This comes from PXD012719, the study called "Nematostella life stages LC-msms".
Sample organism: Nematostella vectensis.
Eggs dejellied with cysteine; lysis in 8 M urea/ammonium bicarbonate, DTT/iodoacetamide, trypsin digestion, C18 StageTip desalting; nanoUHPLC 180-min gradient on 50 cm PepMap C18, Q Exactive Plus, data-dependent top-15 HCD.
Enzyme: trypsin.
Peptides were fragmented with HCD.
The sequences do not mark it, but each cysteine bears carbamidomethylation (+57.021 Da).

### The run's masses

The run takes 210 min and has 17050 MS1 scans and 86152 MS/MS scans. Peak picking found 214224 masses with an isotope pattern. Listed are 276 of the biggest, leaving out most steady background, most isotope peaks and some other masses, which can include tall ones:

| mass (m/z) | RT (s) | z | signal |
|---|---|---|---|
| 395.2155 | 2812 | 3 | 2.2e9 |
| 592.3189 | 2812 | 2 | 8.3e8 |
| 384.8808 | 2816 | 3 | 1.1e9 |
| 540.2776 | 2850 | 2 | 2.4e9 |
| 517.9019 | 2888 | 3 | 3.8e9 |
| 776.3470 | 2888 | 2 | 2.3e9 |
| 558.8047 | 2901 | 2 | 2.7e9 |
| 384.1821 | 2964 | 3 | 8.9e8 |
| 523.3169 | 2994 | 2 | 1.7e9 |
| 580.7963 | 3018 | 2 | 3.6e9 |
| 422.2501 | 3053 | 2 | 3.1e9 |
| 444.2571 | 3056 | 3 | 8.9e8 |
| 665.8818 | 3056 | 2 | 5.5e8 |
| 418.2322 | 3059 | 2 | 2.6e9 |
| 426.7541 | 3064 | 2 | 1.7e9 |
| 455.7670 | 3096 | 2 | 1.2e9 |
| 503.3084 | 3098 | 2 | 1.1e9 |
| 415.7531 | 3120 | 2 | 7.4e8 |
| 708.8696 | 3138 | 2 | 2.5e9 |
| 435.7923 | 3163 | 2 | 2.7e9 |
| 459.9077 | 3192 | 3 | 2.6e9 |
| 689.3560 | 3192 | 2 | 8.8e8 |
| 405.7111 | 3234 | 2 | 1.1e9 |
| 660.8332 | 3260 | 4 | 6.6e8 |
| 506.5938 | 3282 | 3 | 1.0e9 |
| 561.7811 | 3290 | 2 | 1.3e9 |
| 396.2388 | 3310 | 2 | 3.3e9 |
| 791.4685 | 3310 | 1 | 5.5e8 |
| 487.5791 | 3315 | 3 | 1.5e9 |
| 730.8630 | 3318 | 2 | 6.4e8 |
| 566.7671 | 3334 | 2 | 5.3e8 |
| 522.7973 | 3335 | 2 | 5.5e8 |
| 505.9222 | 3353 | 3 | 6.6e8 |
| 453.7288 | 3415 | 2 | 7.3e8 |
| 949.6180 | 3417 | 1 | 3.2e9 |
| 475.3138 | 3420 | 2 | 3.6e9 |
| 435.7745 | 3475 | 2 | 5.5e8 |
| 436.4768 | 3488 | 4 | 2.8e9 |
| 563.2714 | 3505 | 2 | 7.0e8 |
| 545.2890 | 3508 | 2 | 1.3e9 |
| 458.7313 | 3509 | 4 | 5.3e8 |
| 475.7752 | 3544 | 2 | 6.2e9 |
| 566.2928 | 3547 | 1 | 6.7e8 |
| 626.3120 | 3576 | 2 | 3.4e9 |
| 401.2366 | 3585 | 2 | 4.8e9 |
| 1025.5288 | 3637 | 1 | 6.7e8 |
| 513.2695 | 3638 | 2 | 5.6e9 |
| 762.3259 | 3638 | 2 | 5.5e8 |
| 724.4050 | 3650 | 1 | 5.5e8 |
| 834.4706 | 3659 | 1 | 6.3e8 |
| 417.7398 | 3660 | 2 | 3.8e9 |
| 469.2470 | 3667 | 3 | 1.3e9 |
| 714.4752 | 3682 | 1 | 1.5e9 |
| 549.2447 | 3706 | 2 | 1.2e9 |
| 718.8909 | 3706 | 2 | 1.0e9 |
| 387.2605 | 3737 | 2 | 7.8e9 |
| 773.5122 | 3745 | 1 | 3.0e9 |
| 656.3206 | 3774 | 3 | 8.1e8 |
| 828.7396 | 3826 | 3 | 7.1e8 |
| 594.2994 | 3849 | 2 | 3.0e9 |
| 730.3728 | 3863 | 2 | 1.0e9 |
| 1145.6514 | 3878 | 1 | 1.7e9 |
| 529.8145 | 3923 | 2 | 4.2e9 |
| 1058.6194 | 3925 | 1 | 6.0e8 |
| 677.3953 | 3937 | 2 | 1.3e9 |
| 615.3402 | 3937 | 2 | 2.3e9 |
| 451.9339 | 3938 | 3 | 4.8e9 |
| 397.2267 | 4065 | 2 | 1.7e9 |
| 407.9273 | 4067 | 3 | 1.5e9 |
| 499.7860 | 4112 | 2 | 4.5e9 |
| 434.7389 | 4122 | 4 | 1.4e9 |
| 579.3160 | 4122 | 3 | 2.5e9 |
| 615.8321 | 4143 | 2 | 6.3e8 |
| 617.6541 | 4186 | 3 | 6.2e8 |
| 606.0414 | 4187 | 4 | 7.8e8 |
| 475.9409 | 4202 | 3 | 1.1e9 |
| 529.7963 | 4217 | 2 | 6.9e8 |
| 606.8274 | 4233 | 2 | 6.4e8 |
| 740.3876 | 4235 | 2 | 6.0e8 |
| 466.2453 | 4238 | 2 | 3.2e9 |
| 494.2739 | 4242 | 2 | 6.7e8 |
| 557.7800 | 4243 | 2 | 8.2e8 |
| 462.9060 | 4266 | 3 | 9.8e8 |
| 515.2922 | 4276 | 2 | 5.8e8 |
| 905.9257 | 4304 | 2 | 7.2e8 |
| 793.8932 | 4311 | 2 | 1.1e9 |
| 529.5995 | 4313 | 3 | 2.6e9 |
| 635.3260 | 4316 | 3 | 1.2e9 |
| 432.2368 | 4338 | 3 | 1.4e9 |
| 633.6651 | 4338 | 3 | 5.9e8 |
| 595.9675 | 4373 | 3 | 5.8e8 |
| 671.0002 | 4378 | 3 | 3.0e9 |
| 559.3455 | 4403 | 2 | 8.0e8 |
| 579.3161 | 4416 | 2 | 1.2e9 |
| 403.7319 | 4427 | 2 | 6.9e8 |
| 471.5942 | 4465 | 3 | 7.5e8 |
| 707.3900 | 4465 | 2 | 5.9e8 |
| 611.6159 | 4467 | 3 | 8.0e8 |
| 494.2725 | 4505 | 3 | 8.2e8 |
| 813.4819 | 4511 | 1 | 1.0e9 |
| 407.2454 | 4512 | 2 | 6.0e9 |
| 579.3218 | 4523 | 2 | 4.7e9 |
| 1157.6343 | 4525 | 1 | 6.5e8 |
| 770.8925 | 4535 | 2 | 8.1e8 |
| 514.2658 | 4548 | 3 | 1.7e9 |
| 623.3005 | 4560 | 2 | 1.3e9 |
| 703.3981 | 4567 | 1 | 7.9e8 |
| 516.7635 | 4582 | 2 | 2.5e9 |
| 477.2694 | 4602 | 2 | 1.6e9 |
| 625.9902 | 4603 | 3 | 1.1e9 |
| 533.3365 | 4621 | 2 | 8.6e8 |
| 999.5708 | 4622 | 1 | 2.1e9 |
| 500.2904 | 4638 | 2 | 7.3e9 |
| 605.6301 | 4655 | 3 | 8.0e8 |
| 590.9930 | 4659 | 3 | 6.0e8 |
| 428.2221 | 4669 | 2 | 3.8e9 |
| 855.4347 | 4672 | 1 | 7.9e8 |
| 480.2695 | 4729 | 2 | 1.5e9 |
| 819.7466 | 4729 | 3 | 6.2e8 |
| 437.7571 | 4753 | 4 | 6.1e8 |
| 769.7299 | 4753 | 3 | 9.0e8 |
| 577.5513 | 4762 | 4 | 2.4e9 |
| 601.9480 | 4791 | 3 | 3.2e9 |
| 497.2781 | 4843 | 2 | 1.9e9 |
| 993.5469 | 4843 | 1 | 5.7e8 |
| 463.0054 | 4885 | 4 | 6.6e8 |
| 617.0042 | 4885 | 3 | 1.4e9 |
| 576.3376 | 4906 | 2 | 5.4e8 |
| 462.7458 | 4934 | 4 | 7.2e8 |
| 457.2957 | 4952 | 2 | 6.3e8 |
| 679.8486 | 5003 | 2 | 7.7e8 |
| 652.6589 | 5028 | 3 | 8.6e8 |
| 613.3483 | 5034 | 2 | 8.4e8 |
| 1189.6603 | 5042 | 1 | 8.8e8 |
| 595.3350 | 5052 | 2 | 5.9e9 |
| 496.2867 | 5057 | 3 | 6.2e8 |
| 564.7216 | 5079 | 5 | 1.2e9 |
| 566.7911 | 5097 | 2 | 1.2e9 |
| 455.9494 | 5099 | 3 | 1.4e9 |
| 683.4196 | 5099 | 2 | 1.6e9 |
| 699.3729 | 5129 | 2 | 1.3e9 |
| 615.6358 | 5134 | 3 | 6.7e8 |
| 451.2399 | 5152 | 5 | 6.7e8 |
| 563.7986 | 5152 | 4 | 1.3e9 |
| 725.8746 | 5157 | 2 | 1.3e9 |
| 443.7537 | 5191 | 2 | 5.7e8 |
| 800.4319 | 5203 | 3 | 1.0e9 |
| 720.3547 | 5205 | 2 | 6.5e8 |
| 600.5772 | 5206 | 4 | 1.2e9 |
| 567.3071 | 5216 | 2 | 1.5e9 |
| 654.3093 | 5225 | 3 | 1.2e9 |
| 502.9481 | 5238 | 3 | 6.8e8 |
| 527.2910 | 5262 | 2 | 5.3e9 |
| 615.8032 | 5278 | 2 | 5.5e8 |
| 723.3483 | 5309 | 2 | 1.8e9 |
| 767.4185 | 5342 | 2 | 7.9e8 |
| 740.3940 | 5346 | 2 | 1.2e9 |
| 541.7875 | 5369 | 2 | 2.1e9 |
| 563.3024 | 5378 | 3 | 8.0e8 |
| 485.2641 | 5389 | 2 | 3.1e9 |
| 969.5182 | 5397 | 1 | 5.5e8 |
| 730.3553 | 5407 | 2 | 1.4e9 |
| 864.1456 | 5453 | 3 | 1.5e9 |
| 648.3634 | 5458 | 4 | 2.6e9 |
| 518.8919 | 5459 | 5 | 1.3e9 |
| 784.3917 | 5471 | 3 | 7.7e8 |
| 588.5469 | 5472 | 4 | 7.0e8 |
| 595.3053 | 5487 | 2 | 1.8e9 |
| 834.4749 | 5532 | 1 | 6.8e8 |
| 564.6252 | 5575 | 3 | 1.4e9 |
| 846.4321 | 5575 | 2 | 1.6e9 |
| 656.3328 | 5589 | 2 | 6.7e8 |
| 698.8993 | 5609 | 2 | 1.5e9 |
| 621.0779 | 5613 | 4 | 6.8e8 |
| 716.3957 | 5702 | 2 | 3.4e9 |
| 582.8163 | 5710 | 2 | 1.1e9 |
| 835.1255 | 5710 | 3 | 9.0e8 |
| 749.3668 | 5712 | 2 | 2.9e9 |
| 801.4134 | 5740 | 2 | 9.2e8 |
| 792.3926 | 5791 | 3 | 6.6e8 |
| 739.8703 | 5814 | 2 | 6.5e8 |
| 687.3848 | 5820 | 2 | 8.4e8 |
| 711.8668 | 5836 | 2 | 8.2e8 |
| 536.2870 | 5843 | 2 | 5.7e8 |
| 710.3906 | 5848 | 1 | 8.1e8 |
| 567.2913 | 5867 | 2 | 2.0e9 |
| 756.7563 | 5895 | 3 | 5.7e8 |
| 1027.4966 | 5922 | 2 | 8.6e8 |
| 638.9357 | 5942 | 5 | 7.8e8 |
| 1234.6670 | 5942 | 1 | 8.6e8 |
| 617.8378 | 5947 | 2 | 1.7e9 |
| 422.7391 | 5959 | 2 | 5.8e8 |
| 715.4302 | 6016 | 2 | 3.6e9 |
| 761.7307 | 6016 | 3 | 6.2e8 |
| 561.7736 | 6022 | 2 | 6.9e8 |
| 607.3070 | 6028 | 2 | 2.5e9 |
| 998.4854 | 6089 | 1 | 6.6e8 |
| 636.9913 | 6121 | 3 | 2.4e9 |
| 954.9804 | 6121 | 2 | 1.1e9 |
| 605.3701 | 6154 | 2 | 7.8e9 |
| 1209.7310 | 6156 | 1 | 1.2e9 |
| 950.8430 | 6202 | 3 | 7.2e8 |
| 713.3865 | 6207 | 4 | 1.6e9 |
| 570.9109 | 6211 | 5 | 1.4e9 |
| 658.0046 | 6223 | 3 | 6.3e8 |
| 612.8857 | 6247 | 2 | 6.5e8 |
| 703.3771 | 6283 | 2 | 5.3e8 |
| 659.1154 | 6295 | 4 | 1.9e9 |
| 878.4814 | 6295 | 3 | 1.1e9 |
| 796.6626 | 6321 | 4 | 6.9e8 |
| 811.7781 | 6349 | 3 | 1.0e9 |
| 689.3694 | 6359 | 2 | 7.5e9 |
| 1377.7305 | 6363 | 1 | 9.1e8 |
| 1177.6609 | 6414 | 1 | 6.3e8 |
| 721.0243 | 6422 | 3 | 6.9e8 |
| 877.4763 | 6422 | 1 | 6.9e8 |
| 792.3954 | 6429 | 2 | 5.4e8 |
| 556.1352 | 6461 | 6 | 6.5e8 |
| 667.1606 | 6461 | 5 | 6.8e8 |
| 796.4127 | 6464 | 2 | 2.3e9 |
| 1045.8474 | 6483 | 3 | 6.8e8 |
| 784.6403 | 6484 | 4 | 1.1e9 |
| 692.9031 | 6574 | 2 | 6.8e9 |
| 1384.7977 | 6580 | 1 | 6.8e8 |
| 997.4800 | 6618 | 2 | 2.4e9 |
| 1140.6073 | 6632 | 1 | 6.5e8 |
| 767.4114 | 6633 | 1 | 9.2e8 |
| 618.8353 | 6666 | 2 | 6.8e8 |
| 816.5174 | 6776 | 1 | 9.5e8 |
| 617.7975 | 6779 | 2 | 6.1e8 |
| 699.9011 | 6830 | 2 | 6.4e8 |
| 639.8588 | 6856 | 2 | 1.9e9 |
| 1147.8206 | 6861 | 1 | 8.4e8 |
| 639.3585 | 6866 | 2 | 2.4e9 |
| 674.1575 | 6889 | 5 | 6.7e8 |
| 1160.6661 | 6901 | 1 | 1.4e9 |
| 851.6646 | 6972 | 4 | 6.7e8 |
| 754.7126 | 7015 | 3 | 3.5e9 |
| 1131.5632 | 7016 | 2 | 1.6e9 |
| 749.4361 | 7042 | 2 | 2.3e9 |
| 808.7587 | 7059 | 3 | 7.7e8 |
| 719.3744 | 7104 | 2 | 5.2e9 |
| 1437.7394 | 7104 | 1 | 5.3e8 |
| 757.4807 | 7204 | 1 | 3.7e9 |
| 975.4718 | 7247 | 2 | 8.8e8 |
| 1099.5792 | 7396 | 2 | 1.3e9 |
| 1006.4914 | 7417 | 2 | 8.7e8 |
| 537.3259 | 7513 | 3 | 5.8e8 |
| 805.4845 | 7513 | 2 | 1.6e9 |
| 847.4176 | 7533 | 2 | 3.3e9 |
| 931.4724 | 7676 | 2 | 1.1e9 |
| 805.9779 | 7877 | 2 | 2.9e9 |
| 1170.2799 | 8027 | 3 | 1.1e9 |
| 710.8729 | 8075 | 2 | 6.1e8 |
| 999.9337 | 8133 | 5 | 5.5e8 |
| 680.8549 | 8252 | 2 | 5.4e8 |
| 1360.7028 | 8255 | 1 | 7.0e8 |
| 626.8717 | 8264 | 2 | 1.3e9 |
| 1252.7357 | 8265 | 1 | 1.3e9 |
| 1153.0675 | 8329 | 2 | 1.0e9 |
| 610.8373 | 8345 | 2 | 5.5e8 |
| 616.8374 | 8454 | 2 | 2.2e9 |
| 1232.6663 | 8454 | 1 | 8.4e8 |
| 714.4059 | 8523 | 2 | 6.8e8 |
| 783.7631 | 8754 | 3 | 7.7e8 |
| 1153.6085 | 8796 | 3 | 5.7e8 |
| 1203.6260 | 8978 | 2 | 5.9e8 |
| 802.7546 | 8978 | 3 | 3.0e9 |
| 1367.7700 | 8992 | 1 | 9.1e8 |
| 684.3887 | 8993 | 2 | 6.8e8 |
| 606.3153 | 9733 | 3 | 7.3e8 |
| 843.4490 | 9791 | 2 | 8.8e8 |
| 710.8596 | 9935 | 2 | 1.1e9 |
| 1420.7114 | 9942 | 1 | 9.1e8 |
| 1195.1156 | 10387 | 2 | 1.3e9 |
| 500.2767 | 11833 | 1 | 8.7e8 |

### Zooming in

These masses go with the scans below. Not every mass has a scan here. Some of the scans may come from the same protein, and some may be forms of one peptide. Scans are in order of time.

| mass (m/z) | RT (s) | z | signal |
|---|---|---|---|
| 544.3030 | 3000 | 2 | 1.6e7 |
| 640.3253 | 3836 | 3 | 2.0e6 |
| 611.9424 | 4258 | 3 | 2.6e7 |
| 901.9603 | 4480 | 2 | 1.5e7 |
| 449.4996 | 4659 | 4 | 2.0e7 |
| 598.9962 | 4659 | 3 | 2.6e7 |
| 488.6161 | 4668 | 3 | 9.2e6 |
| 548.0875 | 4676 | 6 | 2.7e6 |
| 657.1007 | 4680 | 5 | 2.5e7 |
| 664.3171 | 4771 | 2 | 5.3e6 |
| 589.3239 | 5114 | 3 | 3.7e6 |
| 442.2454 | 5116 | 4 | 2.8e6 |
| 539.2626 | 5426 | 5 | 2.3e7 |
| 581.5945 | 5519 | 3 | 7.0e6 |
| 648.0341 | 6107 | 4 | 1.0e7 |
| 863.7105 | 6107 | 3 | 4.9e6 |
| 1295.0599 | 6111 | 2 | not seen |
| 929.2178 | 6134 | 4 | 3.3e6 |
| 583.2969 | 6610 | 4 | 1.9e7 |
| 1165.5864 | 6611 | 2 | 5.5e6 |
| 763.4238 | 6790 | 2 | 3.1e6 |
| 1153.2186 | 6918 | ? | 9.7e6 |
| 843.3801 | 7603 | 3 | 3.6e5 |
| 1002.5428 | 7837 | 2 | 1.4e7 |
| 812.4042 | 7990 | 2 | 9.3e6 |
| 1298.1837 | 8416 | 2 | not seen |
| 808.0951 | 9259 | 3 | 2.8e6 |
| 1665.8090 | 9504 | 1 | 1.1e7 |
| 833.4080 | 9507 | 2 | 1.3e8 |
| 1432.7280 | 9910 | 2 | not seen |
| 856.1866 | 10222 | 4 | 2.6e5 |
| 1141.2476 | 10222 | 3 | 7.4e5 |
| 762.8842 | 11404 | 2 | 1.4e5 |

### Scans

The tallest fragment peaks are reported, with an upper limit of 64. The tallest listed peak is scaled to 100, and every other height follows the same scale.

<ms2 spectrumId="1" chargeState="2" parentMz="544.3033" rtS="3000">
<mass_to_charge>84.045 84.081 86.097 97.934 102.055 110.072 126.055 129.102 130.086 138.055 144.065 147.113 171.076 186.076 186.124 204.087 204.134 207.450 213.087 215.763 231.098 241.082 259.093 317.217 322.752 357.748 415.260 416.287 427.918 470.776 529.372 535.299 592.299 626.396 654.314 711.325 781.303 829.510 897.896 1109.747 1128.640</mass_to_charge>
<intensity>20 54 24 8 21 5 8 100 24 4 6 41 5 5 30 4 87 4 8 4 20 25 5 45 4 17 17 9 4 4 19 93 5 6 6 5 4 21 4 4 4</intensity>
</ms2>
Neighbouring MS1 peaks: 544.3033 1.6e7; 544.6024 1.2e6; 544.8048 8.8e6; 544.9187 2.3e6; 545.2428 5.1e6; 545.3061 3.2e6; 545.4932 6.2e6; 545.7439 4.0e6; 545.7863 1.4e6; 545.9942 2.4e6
Peak identities:
imm E-H2O: 84.045
imm K-NH3: 84.081
imm L/I: 86.097
a1: 102.055
y1-H2O: 129.102
y1-NH3: 130.086
y1: 147.113
y2-H2O: 186.124
y2: 204.134
a2: 231.098
b2-H2O: 241.082
b2: 259.093
y3: 317.217
y7²⁺: 357.748
y8²⁺: 415.260
y4: 416.287
y9-H2O²⁺: 470.776
y5: 529.372
precursor-H2O²⁺: 535.299
b6-H2O: 654.314
y8: 829.510
Ranked matches:
1. EEDGKLVLGK - 0.99

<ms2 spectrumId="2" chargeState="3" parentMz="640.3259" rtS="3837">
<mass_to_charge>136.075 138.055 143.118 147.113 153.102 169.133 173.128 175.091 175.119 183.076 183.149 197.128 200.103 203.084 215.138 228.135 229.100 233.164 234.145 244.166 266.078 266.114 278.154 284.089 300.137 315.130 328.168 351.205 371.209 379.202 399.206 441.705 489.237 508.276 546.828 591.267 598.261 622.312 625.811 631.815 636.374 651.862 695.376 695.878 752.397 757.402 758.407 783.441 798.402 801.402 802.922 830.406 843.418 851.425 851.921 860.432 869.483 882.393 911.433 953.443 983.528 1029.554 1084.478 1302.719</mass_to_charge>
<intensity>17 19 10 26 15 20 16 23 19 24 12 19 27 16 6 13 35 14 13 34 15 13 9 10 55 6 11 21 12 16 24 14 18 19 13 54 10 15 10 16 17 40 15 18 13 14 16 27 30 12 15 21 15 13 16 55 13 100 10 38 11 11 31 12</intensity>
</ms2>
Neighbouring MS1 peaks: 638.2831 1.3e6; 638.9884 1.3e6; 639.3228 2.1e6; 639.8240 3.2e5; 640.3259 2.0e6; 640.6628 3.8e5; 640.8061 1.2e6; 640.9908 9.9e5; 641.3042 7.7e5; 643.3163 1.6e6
Peak identities:
y1: 147.113
b2-NH3: 183.076
b2: 200.103
y2: 234.145
b3: 315.130
y12²⁺: 651.862
y13²⁺: 695.376
y13²⁺ M+1: 695.878
y14²⁺: 752.397
y15²⁺: 802.922
b16²⁺: 843.418
y16-H2O²⁺: 851.425
y16-NH3²⁺: 851.921
y16²⁺: 860.432
b10-H2O: 953.443
y12: 1302.719
Ranked matches:
1. AQDTNSPGLSNRPSLFSK - 0.90

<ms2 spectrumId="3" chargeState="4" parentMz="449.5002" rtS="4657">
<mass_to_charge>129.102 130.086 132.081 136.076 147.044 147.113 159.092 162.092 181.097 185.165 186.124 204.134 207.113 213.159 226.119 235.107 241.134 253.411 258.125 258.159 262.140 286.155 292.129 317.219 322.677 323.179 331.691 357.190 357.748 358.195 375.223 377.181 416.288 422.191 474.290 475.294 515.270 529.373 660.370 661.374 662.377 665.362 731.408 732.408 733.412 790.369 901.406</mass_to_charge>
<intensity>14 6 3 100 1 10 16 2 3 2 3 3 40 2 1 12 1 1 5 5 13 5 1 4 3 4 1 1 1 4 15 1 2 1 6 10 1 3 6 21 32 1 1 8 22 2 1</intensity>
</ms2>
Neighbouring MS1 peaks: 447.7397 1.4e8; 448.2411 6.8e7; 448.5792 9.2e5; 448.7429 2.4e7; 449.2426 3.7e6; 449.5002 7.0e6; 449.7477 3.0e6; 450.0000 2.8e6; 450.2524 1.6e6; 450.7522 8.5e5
Against scan 1, the neutral mass is about 707.38 Da heavier. The peaks in common include that scan's y1, y2, y3, y4, y5 and y7²⁺.
Peak identities:
y1-H2O: 129.102
y1-NH3: 130.086
imm Y: 136.076
y1: 147.113
y2-H2O: 186.124
y2: 204.134
b2: 292.129
y3: 317.219
y7²⁺: 357.748
y4: 416.288
y5: 529.373
Ranked matches:
1. YQFLREEDGKLVLGK - 0.99

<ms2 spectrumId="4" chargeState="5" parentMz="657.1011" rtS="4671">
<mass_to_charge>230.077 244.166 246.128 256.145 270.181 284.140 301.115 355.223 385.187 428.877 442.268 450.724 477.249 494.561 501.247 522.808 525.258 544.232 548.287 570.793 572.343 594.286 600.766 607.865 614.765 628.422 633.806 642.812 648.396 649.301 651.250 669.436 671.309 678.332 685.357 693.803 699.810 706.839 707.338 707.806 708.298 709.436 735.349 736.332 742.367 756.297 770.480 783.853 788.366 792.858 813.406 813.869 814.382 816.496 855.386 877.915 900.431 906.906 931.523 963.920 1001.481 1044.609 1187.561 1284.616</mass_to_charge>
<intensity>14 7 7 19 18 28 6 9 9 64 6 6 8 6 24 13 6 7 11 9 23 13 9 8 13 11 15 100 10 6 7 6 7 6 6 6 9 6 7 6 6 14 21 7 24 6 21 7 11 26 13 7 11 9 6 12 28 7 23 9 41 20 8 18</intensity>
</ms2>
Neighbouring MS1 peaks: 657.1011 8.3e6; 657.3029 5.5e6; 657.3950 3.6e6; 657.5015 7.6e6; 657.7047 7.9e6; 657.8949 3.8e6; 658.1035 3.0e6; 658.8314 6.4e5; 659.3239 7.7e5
Peak identities:
internal DGG: 230.077
internal PW-CO: 256.145
internal PW: 284.140
internal DGGA: 301.115
internal PWT: 385.187
y12³⁺: 428.877
y9²⁺: 450.724
y4: 477.249
y10²⁺: 501.247
y5: 548.287
y11²⁺: 594.286
y12-H2O²⁺: 633.806
y12²⁺: 642.812
b12²⁺: 651.250
y13²⁺: 678.332
y6: 685.357
y14²⁺: 706.839
y14²⁺ M+1: 707.338
b13²⁺: 707.806
y15²⁺: 735.349
y7: 742.367
b15-H2O²⁺: 783.853
b15²⁺: 792.858
y8: 813.406
y18²⁺: 877.915
y9: 900.431
b17²⁺: 906.906
b19²⁺: 963.920
y10: 1001.481
y11: 1187.561
y12: 1284.616
Ranked matches:
1. DATGNCHADKACIIGLDGGAPWTSAGHACAVK - 0.99
Likely interfering peptide: VAVLDFVKPTPK, charge 2, m/z 657.39; its peaks: y2 244.166, b3 270.181, y4 442.268, y7 816.496, y8 931.523, y9 1044.609

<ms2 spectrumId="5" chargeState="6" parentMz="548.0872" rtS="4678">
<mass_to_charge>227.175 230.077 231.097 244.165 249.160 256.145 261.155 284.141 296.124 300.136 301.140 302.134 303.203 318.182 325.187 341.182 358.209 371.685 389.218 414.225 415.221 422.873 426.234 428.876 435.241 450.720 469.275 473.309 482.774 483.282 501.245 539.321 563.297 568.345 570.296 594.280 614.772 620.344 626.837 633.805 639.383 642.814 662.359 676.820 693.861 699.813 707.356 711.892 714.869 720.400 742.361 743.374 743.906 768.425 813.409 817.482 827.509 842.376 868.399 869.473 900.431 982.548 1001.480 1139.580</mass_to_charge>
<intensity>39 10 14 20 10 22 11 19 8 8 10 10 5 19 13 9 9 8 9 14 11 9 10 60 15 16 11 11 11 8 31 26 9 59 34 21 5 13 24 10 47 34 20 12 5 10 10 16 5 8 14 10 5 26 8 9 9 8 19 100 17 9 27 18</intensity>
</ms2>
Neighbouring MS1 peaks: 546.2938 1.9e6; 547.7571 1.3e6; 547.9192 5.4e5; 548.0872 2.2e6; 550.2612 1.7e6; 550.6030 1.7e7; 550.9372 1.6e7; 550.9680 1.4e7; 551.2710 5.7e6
Peak identities:
internal DGG: 230.077
y7²⁺: 371.685
y12³⁺: 428.876
y9²⁺: 450.720
y10²⁺: 501.245
y11²⁺: 594.280
y12-H2O²⁺: 633.805
y12²⁺: 642.814
y7: 742.361
y8: 813.409
y9: 900.431
y10: 1001.480
Ranked matches:
1. DATGNCHADKACIIGLDGGAPWTSAGHACAVK isolated at M+2 - 0.50
2. DATGN[+0.9840]CHADKACIIGLDGGAPWTSAGHACAVK isolated at M+1 - 0.05
3. something unlisted - 0.45
Deamidation and a 13C precursor both add about 1 Da.

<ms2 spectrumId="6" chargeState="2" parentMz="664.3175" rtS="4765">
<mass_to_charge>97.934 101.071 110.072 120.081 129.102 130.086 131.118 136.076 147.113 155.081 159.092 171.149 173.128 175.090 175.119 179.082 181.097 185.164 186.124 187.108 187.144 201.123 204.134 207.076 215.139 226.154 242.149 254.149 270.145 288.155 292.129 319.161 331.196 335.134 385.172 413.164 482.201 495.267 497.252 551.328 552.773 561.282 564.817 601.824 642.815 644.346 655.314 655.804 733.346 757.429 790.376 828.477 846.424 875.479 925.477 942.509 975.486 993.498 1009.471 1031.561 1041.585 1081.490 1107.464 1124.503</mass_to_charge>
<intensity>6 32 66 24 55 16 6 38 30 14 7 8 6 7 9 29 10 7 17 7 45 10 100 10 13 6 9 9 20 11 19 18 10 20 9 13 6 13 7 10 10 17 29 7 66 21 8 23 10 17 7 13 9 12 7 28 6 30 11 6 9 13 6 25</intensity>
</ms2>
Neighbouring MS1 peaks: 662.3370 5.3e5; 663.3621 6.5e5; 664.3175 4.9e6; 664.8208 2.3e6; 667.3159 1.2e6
Peak identities:
imm Q: 101.071
imm F: 120.081
y1-H2O: 129.102
y1-NH3: 130.086
imm Y: 136.076
y1: 147.113
a1: 179.082
y2-H2O: 186.124
y2-NH3: 187.108
y2: 204.134
b1: 207.076
y3: 319.161
b2: 335.134
b3: 482.201
y8²⁺: 497.252
y9-NH3²⁺: 552.773
y9²⁺: 561.282
precursor-H2O²⁺: 655.314
precursor-NH3²⁺: 655.804
y6: 733.346
y7: 846.424
y8-H2O: 975.486
y8: 993.498
b7: 1009.471
b8-NH3: 1107.464
b8: 1124.503
Ranked matches:
1. [+43.0058]-YQFLREEDGK - 0.90

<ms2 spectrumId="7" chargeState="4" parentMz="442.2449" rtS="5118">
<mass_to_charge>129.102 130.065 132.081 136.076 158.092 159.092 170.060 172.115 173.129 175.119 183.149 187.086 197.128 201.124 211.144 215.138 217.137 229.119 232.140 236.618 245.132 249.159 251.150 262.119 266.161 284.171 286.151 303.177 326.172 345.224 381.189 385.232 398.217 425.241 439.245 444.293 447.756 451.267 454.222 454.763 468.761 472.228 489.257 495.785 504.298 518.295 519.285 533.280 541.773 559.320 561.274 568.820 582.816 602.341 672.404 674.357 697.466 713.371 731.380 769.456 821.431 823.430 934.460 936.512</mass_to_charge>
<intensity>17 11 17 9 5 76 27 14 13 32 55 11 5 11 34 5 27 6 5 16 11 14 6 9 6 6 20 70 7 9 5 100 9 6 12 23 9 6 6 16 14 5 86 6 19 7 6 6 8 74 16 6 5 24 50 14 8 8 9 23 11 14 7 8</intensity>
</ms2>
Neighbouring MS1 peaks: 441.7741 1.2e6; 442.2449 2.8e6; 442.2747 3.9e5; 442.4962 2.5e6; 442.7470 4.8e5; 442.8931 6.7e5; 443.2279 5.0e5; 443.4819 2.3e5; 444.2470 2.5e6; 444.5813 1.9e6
Peak identities:
y1-NH3: 158.092
imm W: 159.092
a2: 173.129
y1: 175.119
b2: 201.124
y3-NH3²⁺: 236.618
y3²⁺: 245.132
y2-NH3: 286.151
y2: 303.177
internal HKD: 381.189
b4: 451.267
b8²⁺: 468.761
y3-NH3: 472.228
y3: 489.257
b9²⁺: 518.295
b10²⁺: 582.816
y4: 602.341
y5-H2O: 713.371
y5: 731.380
b7: 823.430
b8: 936.512
Ranked matches:
1. ISIHKDELVELWQR - 0.99

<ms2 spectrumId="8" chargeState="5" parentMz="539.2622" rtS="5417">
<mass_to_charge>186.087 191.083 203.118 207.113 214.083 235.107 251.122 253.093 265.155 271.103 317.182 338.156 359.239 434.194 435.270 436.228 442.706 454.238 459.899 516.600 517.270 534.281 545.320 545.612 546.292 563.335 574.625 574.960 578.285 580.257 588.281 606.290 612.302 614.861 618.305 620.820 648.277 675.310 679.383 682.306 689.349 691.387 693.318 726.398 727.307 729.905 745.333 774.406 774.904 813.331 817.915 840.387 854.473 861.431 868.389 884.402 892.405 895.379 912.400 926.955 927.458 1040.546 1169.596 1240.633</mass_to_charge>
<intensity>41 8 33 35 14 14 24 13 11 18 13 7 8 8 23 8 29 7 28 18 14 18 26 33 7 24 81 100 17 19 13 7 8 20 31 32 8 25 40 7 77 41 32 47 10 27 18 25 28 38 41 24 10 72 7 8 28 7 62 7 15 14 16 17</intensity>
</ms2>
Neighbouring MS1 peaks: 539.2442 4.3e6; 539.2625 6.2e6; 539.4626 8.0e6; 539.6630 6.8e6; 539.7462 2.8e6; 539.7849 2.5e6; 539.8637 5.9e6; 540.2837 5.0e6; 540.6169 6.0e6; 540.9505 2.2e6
Peak identities:
internal SF-CO: 207.113
internal SF: 235.107
b6-H2O²⁺: 338.156
y3: 435.270
y11³⁺: 459.899
y13³⁺: 516.600
y4-H2O: 545.320
y14³⁺: 545.612
y4: 563.335
y15³⁺: 574.625
y15³⁺ M+1: 574.960
b5-H2O: 588.281
b5: 606.290
y10-NH3²⁺: 612.302
y16³⁺: 618.305
y10²⁺: 620.820
b6-H2O: 675.310
y11²⁺: 689.349
b6: 693.318
y5: 726.398
y13²⁺: 774.406
y13²⁺ M+1: 774.904
y14²⁺: 817.915
b7: 840.387
y15²⁺: 861.431
y16²⁺: 926.955
y16²⁺ M+1: 927.458
y8: 1040.546
y9: 1169.596
y10: 1240.633
Ranked matches:
1. NKDFTSFMSSGIHAEGEKYQFLR - 0.99

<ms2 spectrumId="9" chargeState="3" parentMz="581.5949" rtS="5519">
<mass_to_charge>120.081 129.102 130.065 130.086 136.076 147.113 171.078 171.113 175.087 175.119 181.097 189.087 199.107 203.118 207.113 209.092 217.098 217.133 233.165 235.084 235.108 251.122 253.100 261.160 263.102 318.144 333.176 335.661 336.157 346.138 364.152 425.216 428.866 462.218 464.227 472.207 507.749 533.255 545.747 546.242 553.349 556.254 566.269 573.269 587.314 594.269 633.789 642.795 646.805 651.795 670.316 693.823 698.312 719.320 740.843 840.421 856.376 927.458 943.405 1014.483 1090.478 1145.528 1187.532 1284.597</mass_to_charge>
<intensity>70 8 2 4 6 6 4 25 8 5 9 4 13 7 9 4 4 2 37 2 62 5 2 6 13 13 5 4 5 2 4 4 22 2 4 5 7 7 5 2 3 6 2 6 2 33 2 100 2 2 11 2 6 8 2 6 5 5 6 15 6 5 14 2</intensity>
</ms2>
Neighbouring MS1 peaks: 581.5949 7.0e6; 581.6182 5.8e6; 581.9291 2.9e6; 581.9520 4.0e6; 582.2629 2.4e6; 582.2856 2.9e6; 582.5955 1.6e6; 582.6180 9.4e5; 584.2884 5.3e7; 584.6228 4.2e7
Peak identities:
imm F: 120.081
y1-H2O: 129.102
y1-NH3: 130.086
y1: 147.113
a2: 235.108
b2: 263.102
y3: 333.176
y6²⁺: 335.661
a3: 336.157
b3-H2O: 346.138
b3: 364.152
y4: 462.218
y9²⁺: 464.227
y10²⁺: 507.749
y5: 533.255
y11²⁺: 573.269
y12²⁺: 646.805
y6: 670.316
y14²⁺: 740.843
y8: 840.421
y9: 927.458
y10: 1014.483
y11: 1145.528
Ranked matches:
1. DFTSFMSSGIHAEGEK - 0.99

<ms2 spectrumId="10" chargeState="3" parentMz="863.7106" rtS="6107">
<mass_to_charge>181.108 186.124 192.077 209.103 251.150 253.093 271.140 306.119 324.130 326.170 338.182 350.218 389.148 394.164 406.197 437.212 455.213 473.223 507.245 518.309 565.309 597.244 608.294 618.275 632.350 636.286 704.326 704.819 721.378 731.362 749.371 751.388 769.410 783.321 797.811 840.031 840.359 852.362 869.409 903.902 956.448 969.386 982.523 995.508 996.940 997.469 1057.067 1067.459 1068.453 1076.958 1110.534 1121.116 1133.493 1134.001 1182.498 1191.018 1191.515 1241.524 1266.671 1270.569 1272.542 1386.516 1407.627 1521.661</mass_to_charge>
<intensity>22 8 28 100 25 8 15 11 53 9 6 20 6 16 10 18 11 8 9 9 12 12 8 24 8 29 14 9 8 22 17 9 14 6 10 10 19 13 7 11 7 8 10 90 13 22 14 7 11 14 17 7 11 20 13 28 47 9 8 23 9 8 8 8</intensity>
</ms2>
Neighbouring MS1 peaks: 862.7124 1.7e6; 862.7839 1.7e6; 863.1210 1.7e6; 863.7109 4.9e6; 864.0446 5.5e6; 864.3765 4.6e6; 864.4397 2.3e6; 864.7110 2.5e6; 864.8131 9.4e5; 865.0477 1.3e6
Peak identities:
a2: 181.108
b2: 209.103
internal HD: 253.093
b3-H2O: 306.119
b3: 324.130
y2: 338.182
internal DLC: 389.148
b4: 437.212
y4: 565.309
b5: 597.244
y5: 751.388
b6: 783.321
b13²⁺: 797.811
y19³⁺: 840.031
y19³⁺ M+1: 840.359
y14²⁺: 903.902
b8: 969.386
y7: 995.508
y15²⁺: 996.940
b9: 1068.453
y16²⁺: 1076.958
y8: 1110.534
y17²⁺: 1133.493
y17²⁺ M+1: 1134.001
b10: 1182.498
y18²⁺: 1191.018
y18²⁺ M+1: 1191.515
y9: 1270.569
y10: 1407.627
y11: 1521.661
Ranked matches:
1. AHDLCWGEVNHCDPFWNLYR - 0.99

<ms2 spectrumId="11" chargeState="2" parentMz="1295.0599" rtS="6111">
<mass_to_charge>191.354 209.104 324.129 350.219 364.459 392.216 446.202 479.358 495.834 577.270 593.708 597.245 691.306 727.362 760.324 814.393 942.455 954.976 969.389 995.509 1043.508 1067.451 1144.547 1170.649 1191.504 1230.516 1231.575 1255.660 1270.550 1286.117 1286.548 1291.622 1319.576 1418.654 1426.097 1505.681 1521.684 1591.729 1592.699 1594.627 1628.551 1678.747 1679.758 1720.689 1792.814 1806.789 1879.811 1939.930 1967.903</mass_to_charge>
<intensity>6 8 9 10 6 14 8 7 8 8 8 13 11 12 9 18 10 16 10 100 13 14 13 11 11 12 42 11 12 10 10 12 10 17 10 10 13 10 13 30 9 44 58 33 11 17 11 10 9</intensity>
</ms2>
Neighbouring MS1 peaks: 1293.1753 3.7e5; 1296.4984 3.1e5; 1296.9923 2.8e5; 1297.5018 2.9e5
The same neutral mass as scan 10, at another charge and at about the same time. Shared peaks include scan 10's b2, b3, b5, b8, y7, y9 and y11.
Peak identities:
b2: 209.104
b3: 324.129
b5: 597.245
b8: 969.389
y7: 995.509
y9: 1270.550
precursor-NH3²⁺: 1286.548
b11: 1319.576
y11: 1521.684
b13: 1594.627
y14: 1806.789
Ranked matches:
1. AHDLCWGEVNHCDPFWNLYR - 0.90

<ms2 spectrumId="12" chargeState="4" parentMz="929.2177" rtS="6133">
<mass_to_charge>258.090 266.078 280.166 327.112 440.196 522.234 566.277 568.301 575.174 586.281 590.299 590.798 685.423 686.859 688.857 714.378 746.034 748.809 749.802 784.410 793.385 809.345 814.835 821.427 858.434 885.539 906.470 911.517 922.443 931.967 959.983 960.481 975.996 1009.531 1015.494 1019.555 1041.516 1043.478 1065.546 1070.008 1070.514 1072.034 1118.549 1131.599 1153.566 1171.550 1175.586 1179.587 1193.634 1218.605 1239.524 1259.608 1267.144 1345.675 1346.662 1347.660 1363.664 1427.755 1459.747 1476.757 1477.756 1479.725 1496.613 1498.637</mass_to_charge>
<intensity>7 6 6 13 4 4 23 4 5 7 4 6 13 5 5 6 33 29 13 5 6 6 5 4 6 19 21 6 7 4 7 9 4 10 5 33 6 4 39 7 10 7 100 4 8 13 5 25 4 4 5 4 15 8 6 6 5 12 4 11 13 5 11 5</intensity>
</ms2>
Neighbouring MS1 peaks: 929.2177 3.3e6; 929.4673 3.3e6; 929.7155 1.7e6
Peak identities:
internal CP: 258.090
internal PGYGF: 522.234
b10²⁺: 590.299
b10²⁺ M+1: 590.798
y13²⁺: 714.378
y21³⁺: 746.034
b7: 793.385
b8: 906.470
y18²⁺: 959.983
y18²⁺ M+1: 960.481
b9: 1019.555
y19²⁺: 1041.516
y10: 1065.546
y20²⁺: 1070.008
y20²⁺ M+1: 1070.514
y21²⁺: 1118.549
b10: 1179.587
y11: 1193.634
y23²⁺: 1218.605
b11-NH3: 1259.608
y24²⁺: 1267.144
b12-H2O: 1345.675
b12: 1363.664
y13: 1427.755
b13: 1476.757
b13 M+1: 1477.756
Ranked matches:
1. KGPFAYEIICPSIPGYGFSEAPHKPGFNVYAAAR isolated at M+2 - 0.90

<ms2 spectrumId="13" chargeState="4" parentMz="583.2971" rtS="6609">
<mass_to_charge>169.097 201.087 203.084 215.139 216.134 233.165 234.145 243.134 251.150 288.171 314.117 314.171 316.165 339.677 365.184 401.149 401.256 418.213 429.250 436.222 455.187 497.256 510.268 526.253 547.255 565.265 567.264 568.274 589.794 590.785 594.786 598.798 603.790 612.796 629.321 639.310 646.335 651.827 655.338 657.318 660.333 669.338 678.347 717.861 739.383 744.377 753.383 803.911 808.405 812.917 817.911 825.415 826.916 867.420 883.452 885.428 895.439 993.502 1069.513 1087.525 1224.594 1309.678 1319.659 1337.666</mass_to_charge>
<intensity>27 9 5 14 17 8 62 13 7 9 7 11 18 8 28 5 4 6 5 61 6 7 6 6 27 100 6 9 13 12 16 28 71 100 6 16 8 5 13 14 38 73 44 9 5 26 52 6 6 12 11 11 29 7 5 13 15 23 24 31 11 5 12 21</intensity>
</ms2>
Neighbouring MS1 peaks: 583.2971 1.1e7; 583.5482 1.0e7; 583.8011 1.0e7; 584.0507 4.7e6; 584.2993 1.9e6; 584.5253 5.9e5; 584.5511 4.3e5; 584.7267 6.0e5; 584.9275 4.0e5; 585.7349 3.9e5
Peak identities:
b2: 215.139
y6²⁺: 339.677
y4-H2O: 418.213
y4: 436.222
y5-H2O: 547.255
y5: 565.265
b10-NH3²⁺: 612.796
y12²⁺: 639.310
y6-H2O: 660.333
y6: 678.347
b14-H2O²⁺: 817.911
b14²⁺: 826.916
b15²⁺: 883.452
b19-H2O²⁺: 1069.513
b10-NH3: 1224.594
Ranked matches:
1. TIKFTFEWSTSQPVLESSSR - 0.90

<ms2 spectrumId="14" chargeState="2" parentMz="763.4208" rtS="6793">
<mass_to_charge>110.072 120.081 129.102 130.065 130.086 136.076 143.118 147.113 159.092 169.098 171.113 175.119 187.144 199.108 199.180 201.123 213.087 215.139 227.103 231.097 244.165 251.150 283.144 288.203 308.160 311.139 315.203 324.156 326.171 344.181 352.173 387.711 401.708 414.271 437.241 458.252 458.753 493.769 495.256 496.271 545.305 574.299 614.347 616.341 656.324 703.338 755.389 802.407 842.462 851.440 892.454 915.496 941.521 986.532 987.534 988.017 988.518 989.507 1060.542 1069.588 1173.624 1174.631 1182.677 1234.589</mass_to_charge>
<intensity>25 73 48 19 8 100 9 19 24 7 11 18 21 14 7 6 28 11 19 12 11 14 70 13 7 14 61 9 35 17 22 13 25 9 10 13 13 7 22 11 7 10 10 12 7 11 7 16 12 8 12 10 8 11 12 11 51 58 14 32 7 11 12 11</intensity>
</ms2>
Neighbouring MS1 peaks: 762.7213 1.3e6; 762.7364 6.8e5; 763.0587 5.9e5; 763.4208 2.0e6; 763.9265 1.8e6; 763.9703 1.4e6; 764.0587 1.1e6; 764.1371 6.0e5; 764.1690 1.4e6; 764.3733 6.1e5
Peak identities: -
Ranked matches: no peptide assigned

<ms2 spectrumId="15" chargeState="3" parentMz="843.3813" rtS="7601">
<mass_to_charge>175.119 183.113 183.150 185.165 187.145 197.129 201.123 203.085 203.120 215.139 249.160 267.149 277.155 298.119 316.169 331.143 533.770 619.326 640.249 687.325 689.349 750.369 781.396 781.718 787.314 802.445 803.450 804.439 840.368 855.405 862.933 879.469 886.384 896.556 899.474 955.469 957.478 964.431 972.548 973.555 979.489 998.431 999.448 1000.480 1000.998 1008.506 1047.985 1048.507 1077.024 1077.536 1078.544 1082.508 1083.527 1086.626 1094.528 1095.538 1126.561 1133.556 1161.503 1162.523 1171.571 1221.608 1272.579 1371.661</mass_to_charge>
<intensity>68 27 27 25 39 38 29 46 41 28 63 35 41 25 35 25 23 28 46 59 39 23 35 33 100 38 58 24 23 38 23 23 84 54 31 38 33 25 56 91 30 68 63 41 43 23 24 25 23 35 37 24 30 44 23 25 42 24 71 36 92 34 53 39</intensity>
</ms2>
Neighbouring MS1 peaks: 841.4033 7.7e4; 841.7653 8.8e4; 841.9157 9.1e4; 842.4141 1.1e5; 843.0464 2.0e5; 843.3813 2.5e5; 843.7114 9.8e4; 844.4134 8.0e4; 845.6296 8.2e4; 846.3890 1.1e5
Peak identities:
y1: 175.119
a2: 267.149
y6: 840.368
y8: 998.431
y9: 1161.503
Ranked matches:
1. FFDTLEGIEWQYGTNQEYMR isolated at M+1 - 0.60
2. something unlisted - 0.40

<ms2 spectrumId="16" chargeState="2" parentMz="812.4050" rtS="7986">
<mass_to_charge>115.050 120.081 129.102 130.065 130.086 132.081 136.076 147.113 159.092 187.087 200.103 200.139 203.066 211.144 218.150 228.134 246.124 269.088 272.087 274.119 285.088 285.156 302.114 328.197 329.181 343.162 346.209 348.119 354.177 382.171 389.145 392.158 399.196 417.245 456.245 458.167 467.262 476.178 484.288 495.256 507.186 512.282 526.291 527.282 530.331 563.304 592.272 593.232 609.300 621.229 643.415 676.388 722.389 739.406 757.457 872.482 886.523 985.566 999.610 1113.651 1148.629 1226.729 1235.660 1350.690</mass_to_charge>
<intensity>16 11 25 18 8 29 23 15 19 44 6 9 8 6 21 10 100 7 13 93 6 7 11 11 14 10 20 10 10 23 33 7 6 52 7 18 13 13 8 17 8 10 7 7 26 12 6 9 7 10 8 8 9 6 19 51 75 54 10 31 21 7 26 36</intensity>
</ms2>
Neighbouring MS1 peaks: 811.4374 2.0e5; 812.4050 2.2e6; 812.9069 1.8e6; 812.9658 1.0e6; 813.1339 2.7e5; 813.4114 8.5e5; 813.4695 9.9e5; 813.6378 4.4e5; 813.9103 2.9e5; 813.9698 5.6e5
Peak identities:
y1-H2O: 129.102
y1-NH3: 130.086
imm Y: 136.076
y1: 147.113
imm W: 159.092
internal AQ: 200.103
y2-H2O: 200.139
internal DS: 203.066
y2: 218.150
a2: 246.124
b2: 274.119
internal WD: 302.114
y3-H2O: 328.197
y3-NH3: 329.181
internal IDN: 343.162
y3: 346.209
b3: 389.145
y4: 417.245
internal IDNL: 456.245
b4-H2O: 458.167
b4: 476.178
y9-H2O²⁺: 484.288
y5: 530.331
b5-H2O: 621.229
y6: 643.415
y7: 757.457
y8: 872.482
y9: 985.566
y10: 1148.629
y11: 1235.660
y12: 1350.690
Ranked matches:
1. SWDSYIDNLLAQAK - 0.99
Likely interfering peptide: GGIGNINIPILSDLTK, charge 2, m/z 812.97; its peaks: b2 115.050, b3 228.134, b4 285.156, b5 399.196, b6 512.282, y5 563.304, y6 676.388, b8 739.406, y8 886.523, y9 999.610, y10 1113.651, y11 1226.729

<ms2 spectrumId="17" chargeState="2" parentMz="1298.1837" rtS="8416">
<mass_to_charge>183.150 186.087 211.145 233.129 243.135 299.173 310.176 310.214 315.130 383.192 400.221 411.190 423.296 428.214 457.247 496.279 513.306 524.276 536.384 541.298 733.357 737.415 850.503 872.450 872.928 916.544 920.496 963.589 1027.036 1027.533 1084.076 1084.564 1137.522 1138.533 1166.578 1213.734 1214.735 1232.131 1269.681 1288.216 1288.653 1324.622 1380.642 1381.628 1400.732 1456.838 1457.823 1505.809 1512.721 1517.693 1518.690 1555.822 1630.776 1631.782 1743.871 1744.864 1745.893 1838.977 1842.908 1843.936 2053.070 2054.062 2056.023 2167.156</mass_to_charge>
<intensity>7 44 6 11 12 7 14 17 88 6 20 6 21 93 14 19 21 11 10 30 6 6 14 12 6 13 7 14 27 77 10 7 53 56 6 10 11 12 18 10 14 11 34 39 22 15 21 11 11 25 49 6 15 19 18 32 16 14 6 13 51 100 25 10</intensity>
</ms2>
Peak identities:
internal IP-CO: 183.150
b2: 186.087
internal IP: 211.145
internal EI: 243.135
y2: 310.176
internal PIV: 310.214
b3: 315.130
a4: 400.221
b4-NH3: 411.190
internal IPIV: 423.296
b4: 428.214
y3: 457.247
a5: 513.306
b5-NH3: 524.276
internal PIVLI: 536.384
b5: 541.298
y5: 733.357
b8: 850.503
b9: 963.589
y17²⁺: 1027.036
y17²⁺ M+1: 1027.533
y9: 1137.522
y9 M+1: 1138.533
b11: 1213.734
b11 M+1: 1214.735
precursor-NH3²⁺: 1288.653
y11: 1380.642
b13: 1456.838
y12: 1517.693
y12 M+1: 1518.690
y13: 1630.776
y13 M+1: 1631.782
y14: 1743.871
y14 M+1: 1744.864
y15: 1842.908
y17: 2053.070
y17 M+1: 2054.062
Ranked matches:
1. GQEIIPIVLIHGWPGSYFEFYK isolated at M+2 - 0.99

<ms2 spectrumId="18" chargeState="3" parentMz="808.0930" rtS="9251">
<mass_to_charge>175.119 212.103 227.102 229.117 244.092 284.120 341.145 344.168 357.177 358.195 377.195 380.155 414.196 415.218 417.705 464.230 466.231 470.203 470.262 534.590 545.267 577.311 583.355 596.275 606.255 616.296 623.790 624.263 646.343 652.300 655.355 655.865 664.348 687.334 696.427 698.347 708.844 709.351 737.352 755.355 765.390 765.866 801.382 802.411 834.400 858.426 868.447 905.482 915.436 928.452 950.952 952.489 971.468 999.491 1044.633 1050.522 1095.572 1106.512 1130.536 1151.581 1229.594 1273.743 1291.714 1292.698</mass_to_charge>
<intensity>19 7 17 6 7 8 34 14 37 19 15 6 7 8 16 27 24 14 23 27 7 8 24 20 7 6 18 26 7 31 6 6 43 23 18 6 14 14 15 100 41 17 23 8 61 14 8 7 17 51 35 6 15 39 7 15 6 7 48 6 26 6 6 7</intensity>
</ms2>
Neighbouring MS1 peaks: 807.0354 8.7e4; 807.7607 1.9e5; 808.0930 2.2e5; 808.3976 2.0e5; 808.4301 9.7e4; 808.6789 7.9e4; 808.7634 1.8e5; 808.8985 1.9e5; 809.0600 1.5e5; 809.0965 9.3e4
Peak identities: -
Ranked matches: none found

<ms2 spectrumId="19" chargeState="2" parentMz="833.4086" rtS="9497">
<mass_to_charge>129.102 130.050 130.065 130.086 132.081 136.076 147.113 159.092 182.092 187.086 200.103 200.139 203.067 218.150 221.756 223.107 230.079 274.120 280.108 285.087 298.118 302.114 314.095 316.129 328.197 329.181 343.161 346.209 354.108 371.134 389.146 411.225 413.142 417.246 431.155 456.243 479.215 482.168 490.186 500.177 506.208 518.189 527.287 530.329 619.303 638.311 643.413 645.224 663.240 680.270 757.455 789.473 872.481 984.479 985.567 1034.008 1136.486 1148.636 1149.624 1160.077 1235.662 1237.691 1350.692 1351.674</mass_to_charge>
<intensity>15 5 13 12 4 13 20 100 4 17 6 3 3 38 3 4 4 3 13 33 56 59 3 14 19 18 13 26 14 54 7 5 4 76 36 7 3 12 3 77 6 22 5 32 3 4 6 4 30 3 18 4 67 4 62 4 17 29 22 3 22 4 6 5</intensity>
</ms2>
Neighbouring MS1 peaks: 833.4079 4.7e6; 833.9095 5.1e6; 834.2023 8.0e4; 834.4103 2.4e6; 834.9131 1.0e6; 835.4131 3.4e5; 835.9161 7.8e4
Against scan 16, this peptide measures about 42.01 Da heavier. Recurring here: that scan's y5, y6, y7, y8, y9, y10, y11 and y12. Moved by the same mass: scan 16's b2 to 316.129, b3 to 431.155, b4 to 518.189.
Peak identities:
y1-H2O: 129.102
b1: 130.050
y1-NH3: 130.086
imm Y: 136.076
y1: 147.113
imm W: 159.092
internal AQ: 200.103
y2-H2O: 200.139
internal DS: 203.067
y2: 218.150
internal DN: 230.079
internal WD-CO: 274.120
b2-H2O: 298.118
internal WD: 302.114
b2: 316.129
y3-H2O: 328.197
y3-NH3: 329.181
internal IDN: 343.161
y3: 346.209
internal WDS-H2O: 371.134
internal WDS: 389.146
b3-H2O: 413.142
y4: 417.246
b3: 431.155
internal IDNL: 456.243
internal DSYI: 479.215
b4-H2O: 500.177
b4: 518.189
y5: 530.329
y6: 643.413
b5-H2O: 663.240
y7: 757.455
y8: 872.481
y9: 985.567
b9: 1136.486
y10: 1148.636
y11: 1235.662
y12: 1350.692
Ranked matches:
1. [+42.0106]-SWDSYIDNLLAQAK - 0.99

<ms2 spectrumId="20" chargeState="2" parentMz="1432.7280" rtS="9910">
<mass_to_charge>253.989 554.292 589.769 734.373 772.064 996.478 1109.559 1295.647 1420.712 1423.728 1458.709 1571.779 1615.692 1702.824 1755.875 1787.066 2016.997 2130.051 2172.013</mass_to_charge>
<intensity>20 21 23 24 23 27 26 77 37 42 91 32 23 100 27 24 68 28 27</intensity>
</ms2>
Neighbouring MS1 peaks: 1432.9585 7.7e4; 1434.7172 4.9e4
Peak identities:
b6: 734.373
y9: 996.478
y10: 1109.559
y11: 1295.647
precursor-NH3²⁺: 1423.728
y12: 1458.709
y13: 1571.779
y14: 1702.824
y17: 2016.997
y18: 2130.051
Ranked matches:
1. FTKDELLTNVMIYWLTNSITSSMR isolated at M+1 - 0.90

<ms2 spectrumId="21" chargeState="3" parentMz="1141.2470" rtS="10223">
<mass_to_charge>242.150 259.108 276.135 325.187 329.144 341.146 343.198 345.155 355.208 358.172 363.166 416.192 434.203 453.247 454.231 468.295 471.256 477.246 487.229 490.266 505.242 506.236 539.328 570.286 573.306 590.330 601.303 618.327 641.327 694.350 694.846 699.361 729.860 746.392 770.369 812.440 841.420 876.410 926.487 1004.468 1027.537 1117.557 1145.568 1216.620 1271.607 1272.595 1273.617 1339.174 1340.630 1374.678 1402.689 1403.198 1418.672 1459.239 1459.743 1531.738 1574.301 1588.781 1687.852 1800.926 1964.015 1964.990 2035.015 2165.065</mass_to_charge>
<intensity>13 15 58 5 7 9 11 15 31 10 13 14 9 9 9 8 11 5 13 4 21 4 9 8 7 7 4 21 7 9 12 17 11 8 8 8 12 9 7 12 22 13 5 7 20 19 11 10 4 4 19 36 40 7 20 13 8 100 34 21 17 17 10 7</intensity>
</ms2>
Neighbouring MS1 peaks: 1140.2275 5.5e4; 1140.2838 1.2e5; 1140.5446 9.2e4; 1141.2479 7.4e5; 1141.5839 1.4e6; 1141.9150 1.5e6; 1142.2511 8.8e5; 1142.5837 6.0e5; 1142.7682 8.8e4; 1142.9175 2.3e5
Peak identities:
internal LQ: 242.150
b2-NH3: 259.108
b2: 276.135
internal QEA: 329.144
internal SAAI: 343.198
b3-H2O: 345.155
y3: 355.208
internal QSAA: 358.172
b3: 363.166
b4-H2O: 416.192
b4: 434.203
y4: 468.295
a5: 477.246
b5-H2O: 487.229
b5: 505.242
y5: 539.328
a6: 590.330
b6-NH3: 601.303
b6: 618.327
y6: 699.361
b8: 746.392
y7: 812.440
y8: 926.487
y9: 1027.537
y11: 1271.607
y23-NH3²⁺: 1273.617
y26²⁺: 1402.689
y26²⁺ M+1: 1403.198
y12: 1418.672
y27²⁺: 1459.239
y27²⁺ M+1: 1459.743
y13: 1531.738
y14: 1588.781
y15: 1687.852
y16: 1800.926
y17: 1964.015
y18: 2035.015
Ranked matches:
1. FQSAAIGALQEAAEAYLVGLFEDTNLCAIHAK - 0.99

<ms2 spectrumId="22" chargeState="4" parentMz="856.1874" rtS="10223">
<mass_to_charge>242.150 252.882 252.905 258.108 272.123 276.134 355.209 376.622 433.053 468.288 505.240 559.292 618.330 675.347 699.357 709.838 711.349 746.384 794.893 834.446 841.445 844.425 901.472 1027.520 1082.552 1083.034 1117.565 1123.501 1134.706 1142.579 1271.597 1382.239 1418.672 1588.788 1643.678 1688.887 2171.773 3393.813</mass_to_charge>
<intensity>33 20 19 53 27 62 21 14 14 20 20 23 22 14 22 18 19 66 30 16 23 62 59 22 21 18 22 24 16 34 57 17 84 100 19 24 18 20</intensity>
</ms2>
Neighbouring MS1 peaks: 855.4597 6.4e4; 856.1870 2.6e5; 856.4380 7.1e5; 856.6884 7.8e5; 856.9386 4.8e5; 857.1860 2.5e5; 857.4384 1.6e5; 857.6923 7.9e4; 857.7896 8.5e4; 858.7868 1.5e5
The same neutral mass as scan 21, at another charge and at about the same time. Recurring here: that scan's b6, b8, y3, y4, y6, y11, y12 and y14.
Peak identities:
internal LQ: 242.150
internal QE: 258.108
internal EAA: 272.123
b2: 276.134
y3: 355.209
y4: 468.288
b5: 505.240
b6: 618.330
b7: 675.347
y6: 699.357
y12²⁺: 709.838
b8: 746.384
y14²⁺: 794.893
b9-H2O: 841.445
y15²⁺: 844.425
y19²⁺: 1082.552
y11: 1271.597
y12: 1418.672
y14: 1588.788
Ranked matches:
1. FQSAAIGALQEAAEAYLVGLFEDTNLCAIHAK - 0.90

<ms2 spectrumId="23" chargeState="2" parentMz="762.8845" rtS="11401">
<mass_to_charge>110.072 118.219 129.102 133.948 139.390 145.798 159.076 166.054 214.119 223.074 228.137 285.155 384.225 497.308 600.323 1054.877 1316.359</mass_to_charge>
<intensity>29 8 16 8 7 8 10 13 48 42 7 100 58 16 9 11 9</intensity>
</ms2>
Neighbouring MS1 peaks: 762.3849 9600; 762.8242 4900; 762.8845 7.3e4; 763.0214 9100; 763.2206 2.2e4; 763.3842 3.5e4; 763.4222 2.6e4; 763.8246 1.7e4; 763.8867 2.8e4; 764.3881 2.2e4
Peak identities:
y2-CH4SO: 159.076
y1: 166.054
b2: 214.119
y2: 223.074
b3: 285.155
b4: 384.225
b5: 497.308
Ranked matches:
1. [+43.0058]-AVAVIAEYLESLGM[+15.9949] - 0.40
2. something unlisted - 0.60

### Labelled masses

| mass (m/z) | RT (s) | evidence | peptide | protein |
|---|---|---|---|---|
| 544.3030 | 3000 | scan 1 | EEDGKLVLGK | Profilin (A7SQ65) |
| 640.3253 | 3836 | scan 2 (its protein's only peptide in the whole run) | AQDTNSPGLSNRPSLFSK | MAP/microtubule affinity-regulating kinase 3 (A7SZV3) (rests on one peptide) |
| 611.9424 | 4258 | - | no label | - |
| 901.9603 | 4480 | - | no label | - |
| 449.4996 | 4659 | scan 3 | YQFLREEDGKLVLGK | Profilin (A7SQ65) |
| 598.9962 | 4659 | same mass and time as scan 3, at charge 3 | YQFLREEDGKLVLGK | Profilin (A7SQ65) |
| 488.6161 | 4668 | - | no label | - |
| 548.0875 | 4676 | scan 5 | DATGNCHADKACIIGLDGGAPWTSAGHACAVK isolated at M+2 (uncertain) | Profilin (A7SQ65), if the peptide is right |
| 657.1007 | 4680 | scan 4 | DATGNCHADKACIIGLDGGAPWTSAGHACAVK | Profilin (A7SQ65) |
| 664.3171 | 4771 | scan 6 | [+43.0058]-YQFLREEDGK | Profilin (A7SQ65) |
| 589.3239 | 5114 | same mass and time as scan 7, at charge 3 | ISIHKDELVELWQR | microsomal epoxide hydrolase (A7T1E2) |
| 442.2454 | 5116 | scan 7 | ISIHKDELVELWQR | microsomal epoxide hydrolase (A7T1E2) |
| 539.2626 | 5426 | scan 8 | NKDFTSFMSSGIHAEGEKYQFLR | Profilin (A7SQ65) |
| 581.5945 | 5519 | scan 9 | DFTSFMSSGIHAEGEK | Profilin (A7SQ65) |
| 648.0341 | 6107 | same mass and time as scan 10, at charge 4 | AHDLCWGEVNHCDPFWNLYR | Phospholipase A2-like central domain-containing protein (A7T773) |
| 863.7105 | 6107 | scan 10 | AHDLCWGEVNHCDPFWNLYR | Phospholipase A2-like central domain-containing protein (A7T773) |
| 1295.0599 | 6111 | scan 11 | AHDLCWGEVNHCDPFWNLYR | Phospholipase A2-like central domain-containing protein (A7T773) |
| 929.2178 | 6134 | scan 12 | KGPFAYEIICPSIPGYGFSEAPHKPGFNVYAAAR isolated at M+2 | microsomal epoxide hydrolase (A7T1E2) |
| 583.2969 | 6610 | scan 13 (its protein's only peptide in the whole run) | TIKFTFEWSTSQPVLESSSR | Uncharacterized protein (A7T0T7) (rests on one peptide) |
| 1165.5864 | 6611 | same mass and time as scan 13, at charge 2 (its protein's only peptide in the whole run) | TIKFTFEWSTSQPVLESSSR | Uncharacterized protein (A7T0T7) (rests on one peptide) |
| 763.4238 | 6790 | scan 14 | no label | - |
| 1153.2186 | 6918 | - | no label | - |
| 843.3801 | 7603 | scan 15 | FFDTLEGIEWQYGTNQEYMR isolated at M+1 (uncertain) | microsomal epoxide hydrolase (A7T1E2), if the peptide is right |
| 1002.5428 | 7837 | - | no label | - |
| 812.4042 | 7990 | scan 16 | SWDSYIDNLLAQAK | Profilin (A7SQ65) |
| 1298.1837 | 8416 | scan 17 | GQEIIPIVLIHGWPGSYFEFYK isolated at M+2 | microsomal epoxide hydrolase (A7T1E2) |
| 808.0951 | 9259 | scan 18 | no label | - |
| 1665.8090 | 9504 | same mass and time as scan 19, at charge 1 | [+42.0106]-SWDSYIDNLLAQAK | Profilin (A7SQ65) |
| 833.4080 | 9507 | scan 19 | [+42.0106]-SWDSYIDNLLAQAK | Profilin (A7SQ65) |
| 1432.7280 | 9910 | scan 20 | FTKDELLTNVMIYWLTNSITSSMR isolated at M+1 | microsomal epoxide hydrolase (A7T1E2) |
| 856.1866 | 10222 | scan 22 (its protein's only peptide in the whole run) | FQSAAIGALQEAAEAYLVGLFEDTNLCAIHAK | Histone H3 (A7SX94) (rests on one peptide) |
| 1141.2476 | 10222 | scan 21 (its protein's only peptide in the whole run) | FQSAAIGALQEAAEAYLVGLFEDTNLCAIHAK | Histone H3 (A7SX94) (rests on one peptide) |
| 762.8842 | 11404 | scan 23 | [+43.0058]-AVAVIAEYLESLGM[+15.9949] (only a guess) | Profilin (A7SQ65), if the peptide is right |

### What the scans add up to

- Scans 1, 3, 4, 6, 8, 9, 16 and 19: 7 peptides of Profilin (NEMVEDRAFT_v1g246711, A7SQ65). These scans cover residues 2-47 and 62-94 of its 140 residues. Scans 5 and 23 may belong here too.
- Scans 7, 12, 17 and 20: 4 peptides of microsomal epoxide hydrolase (NEMVEDRAFT_v1g141685, A7T1E2). These scans cover residues 22-35, 106-127, 138-171 and 307-330 of its 417 residues. Scan 15 may belong here too.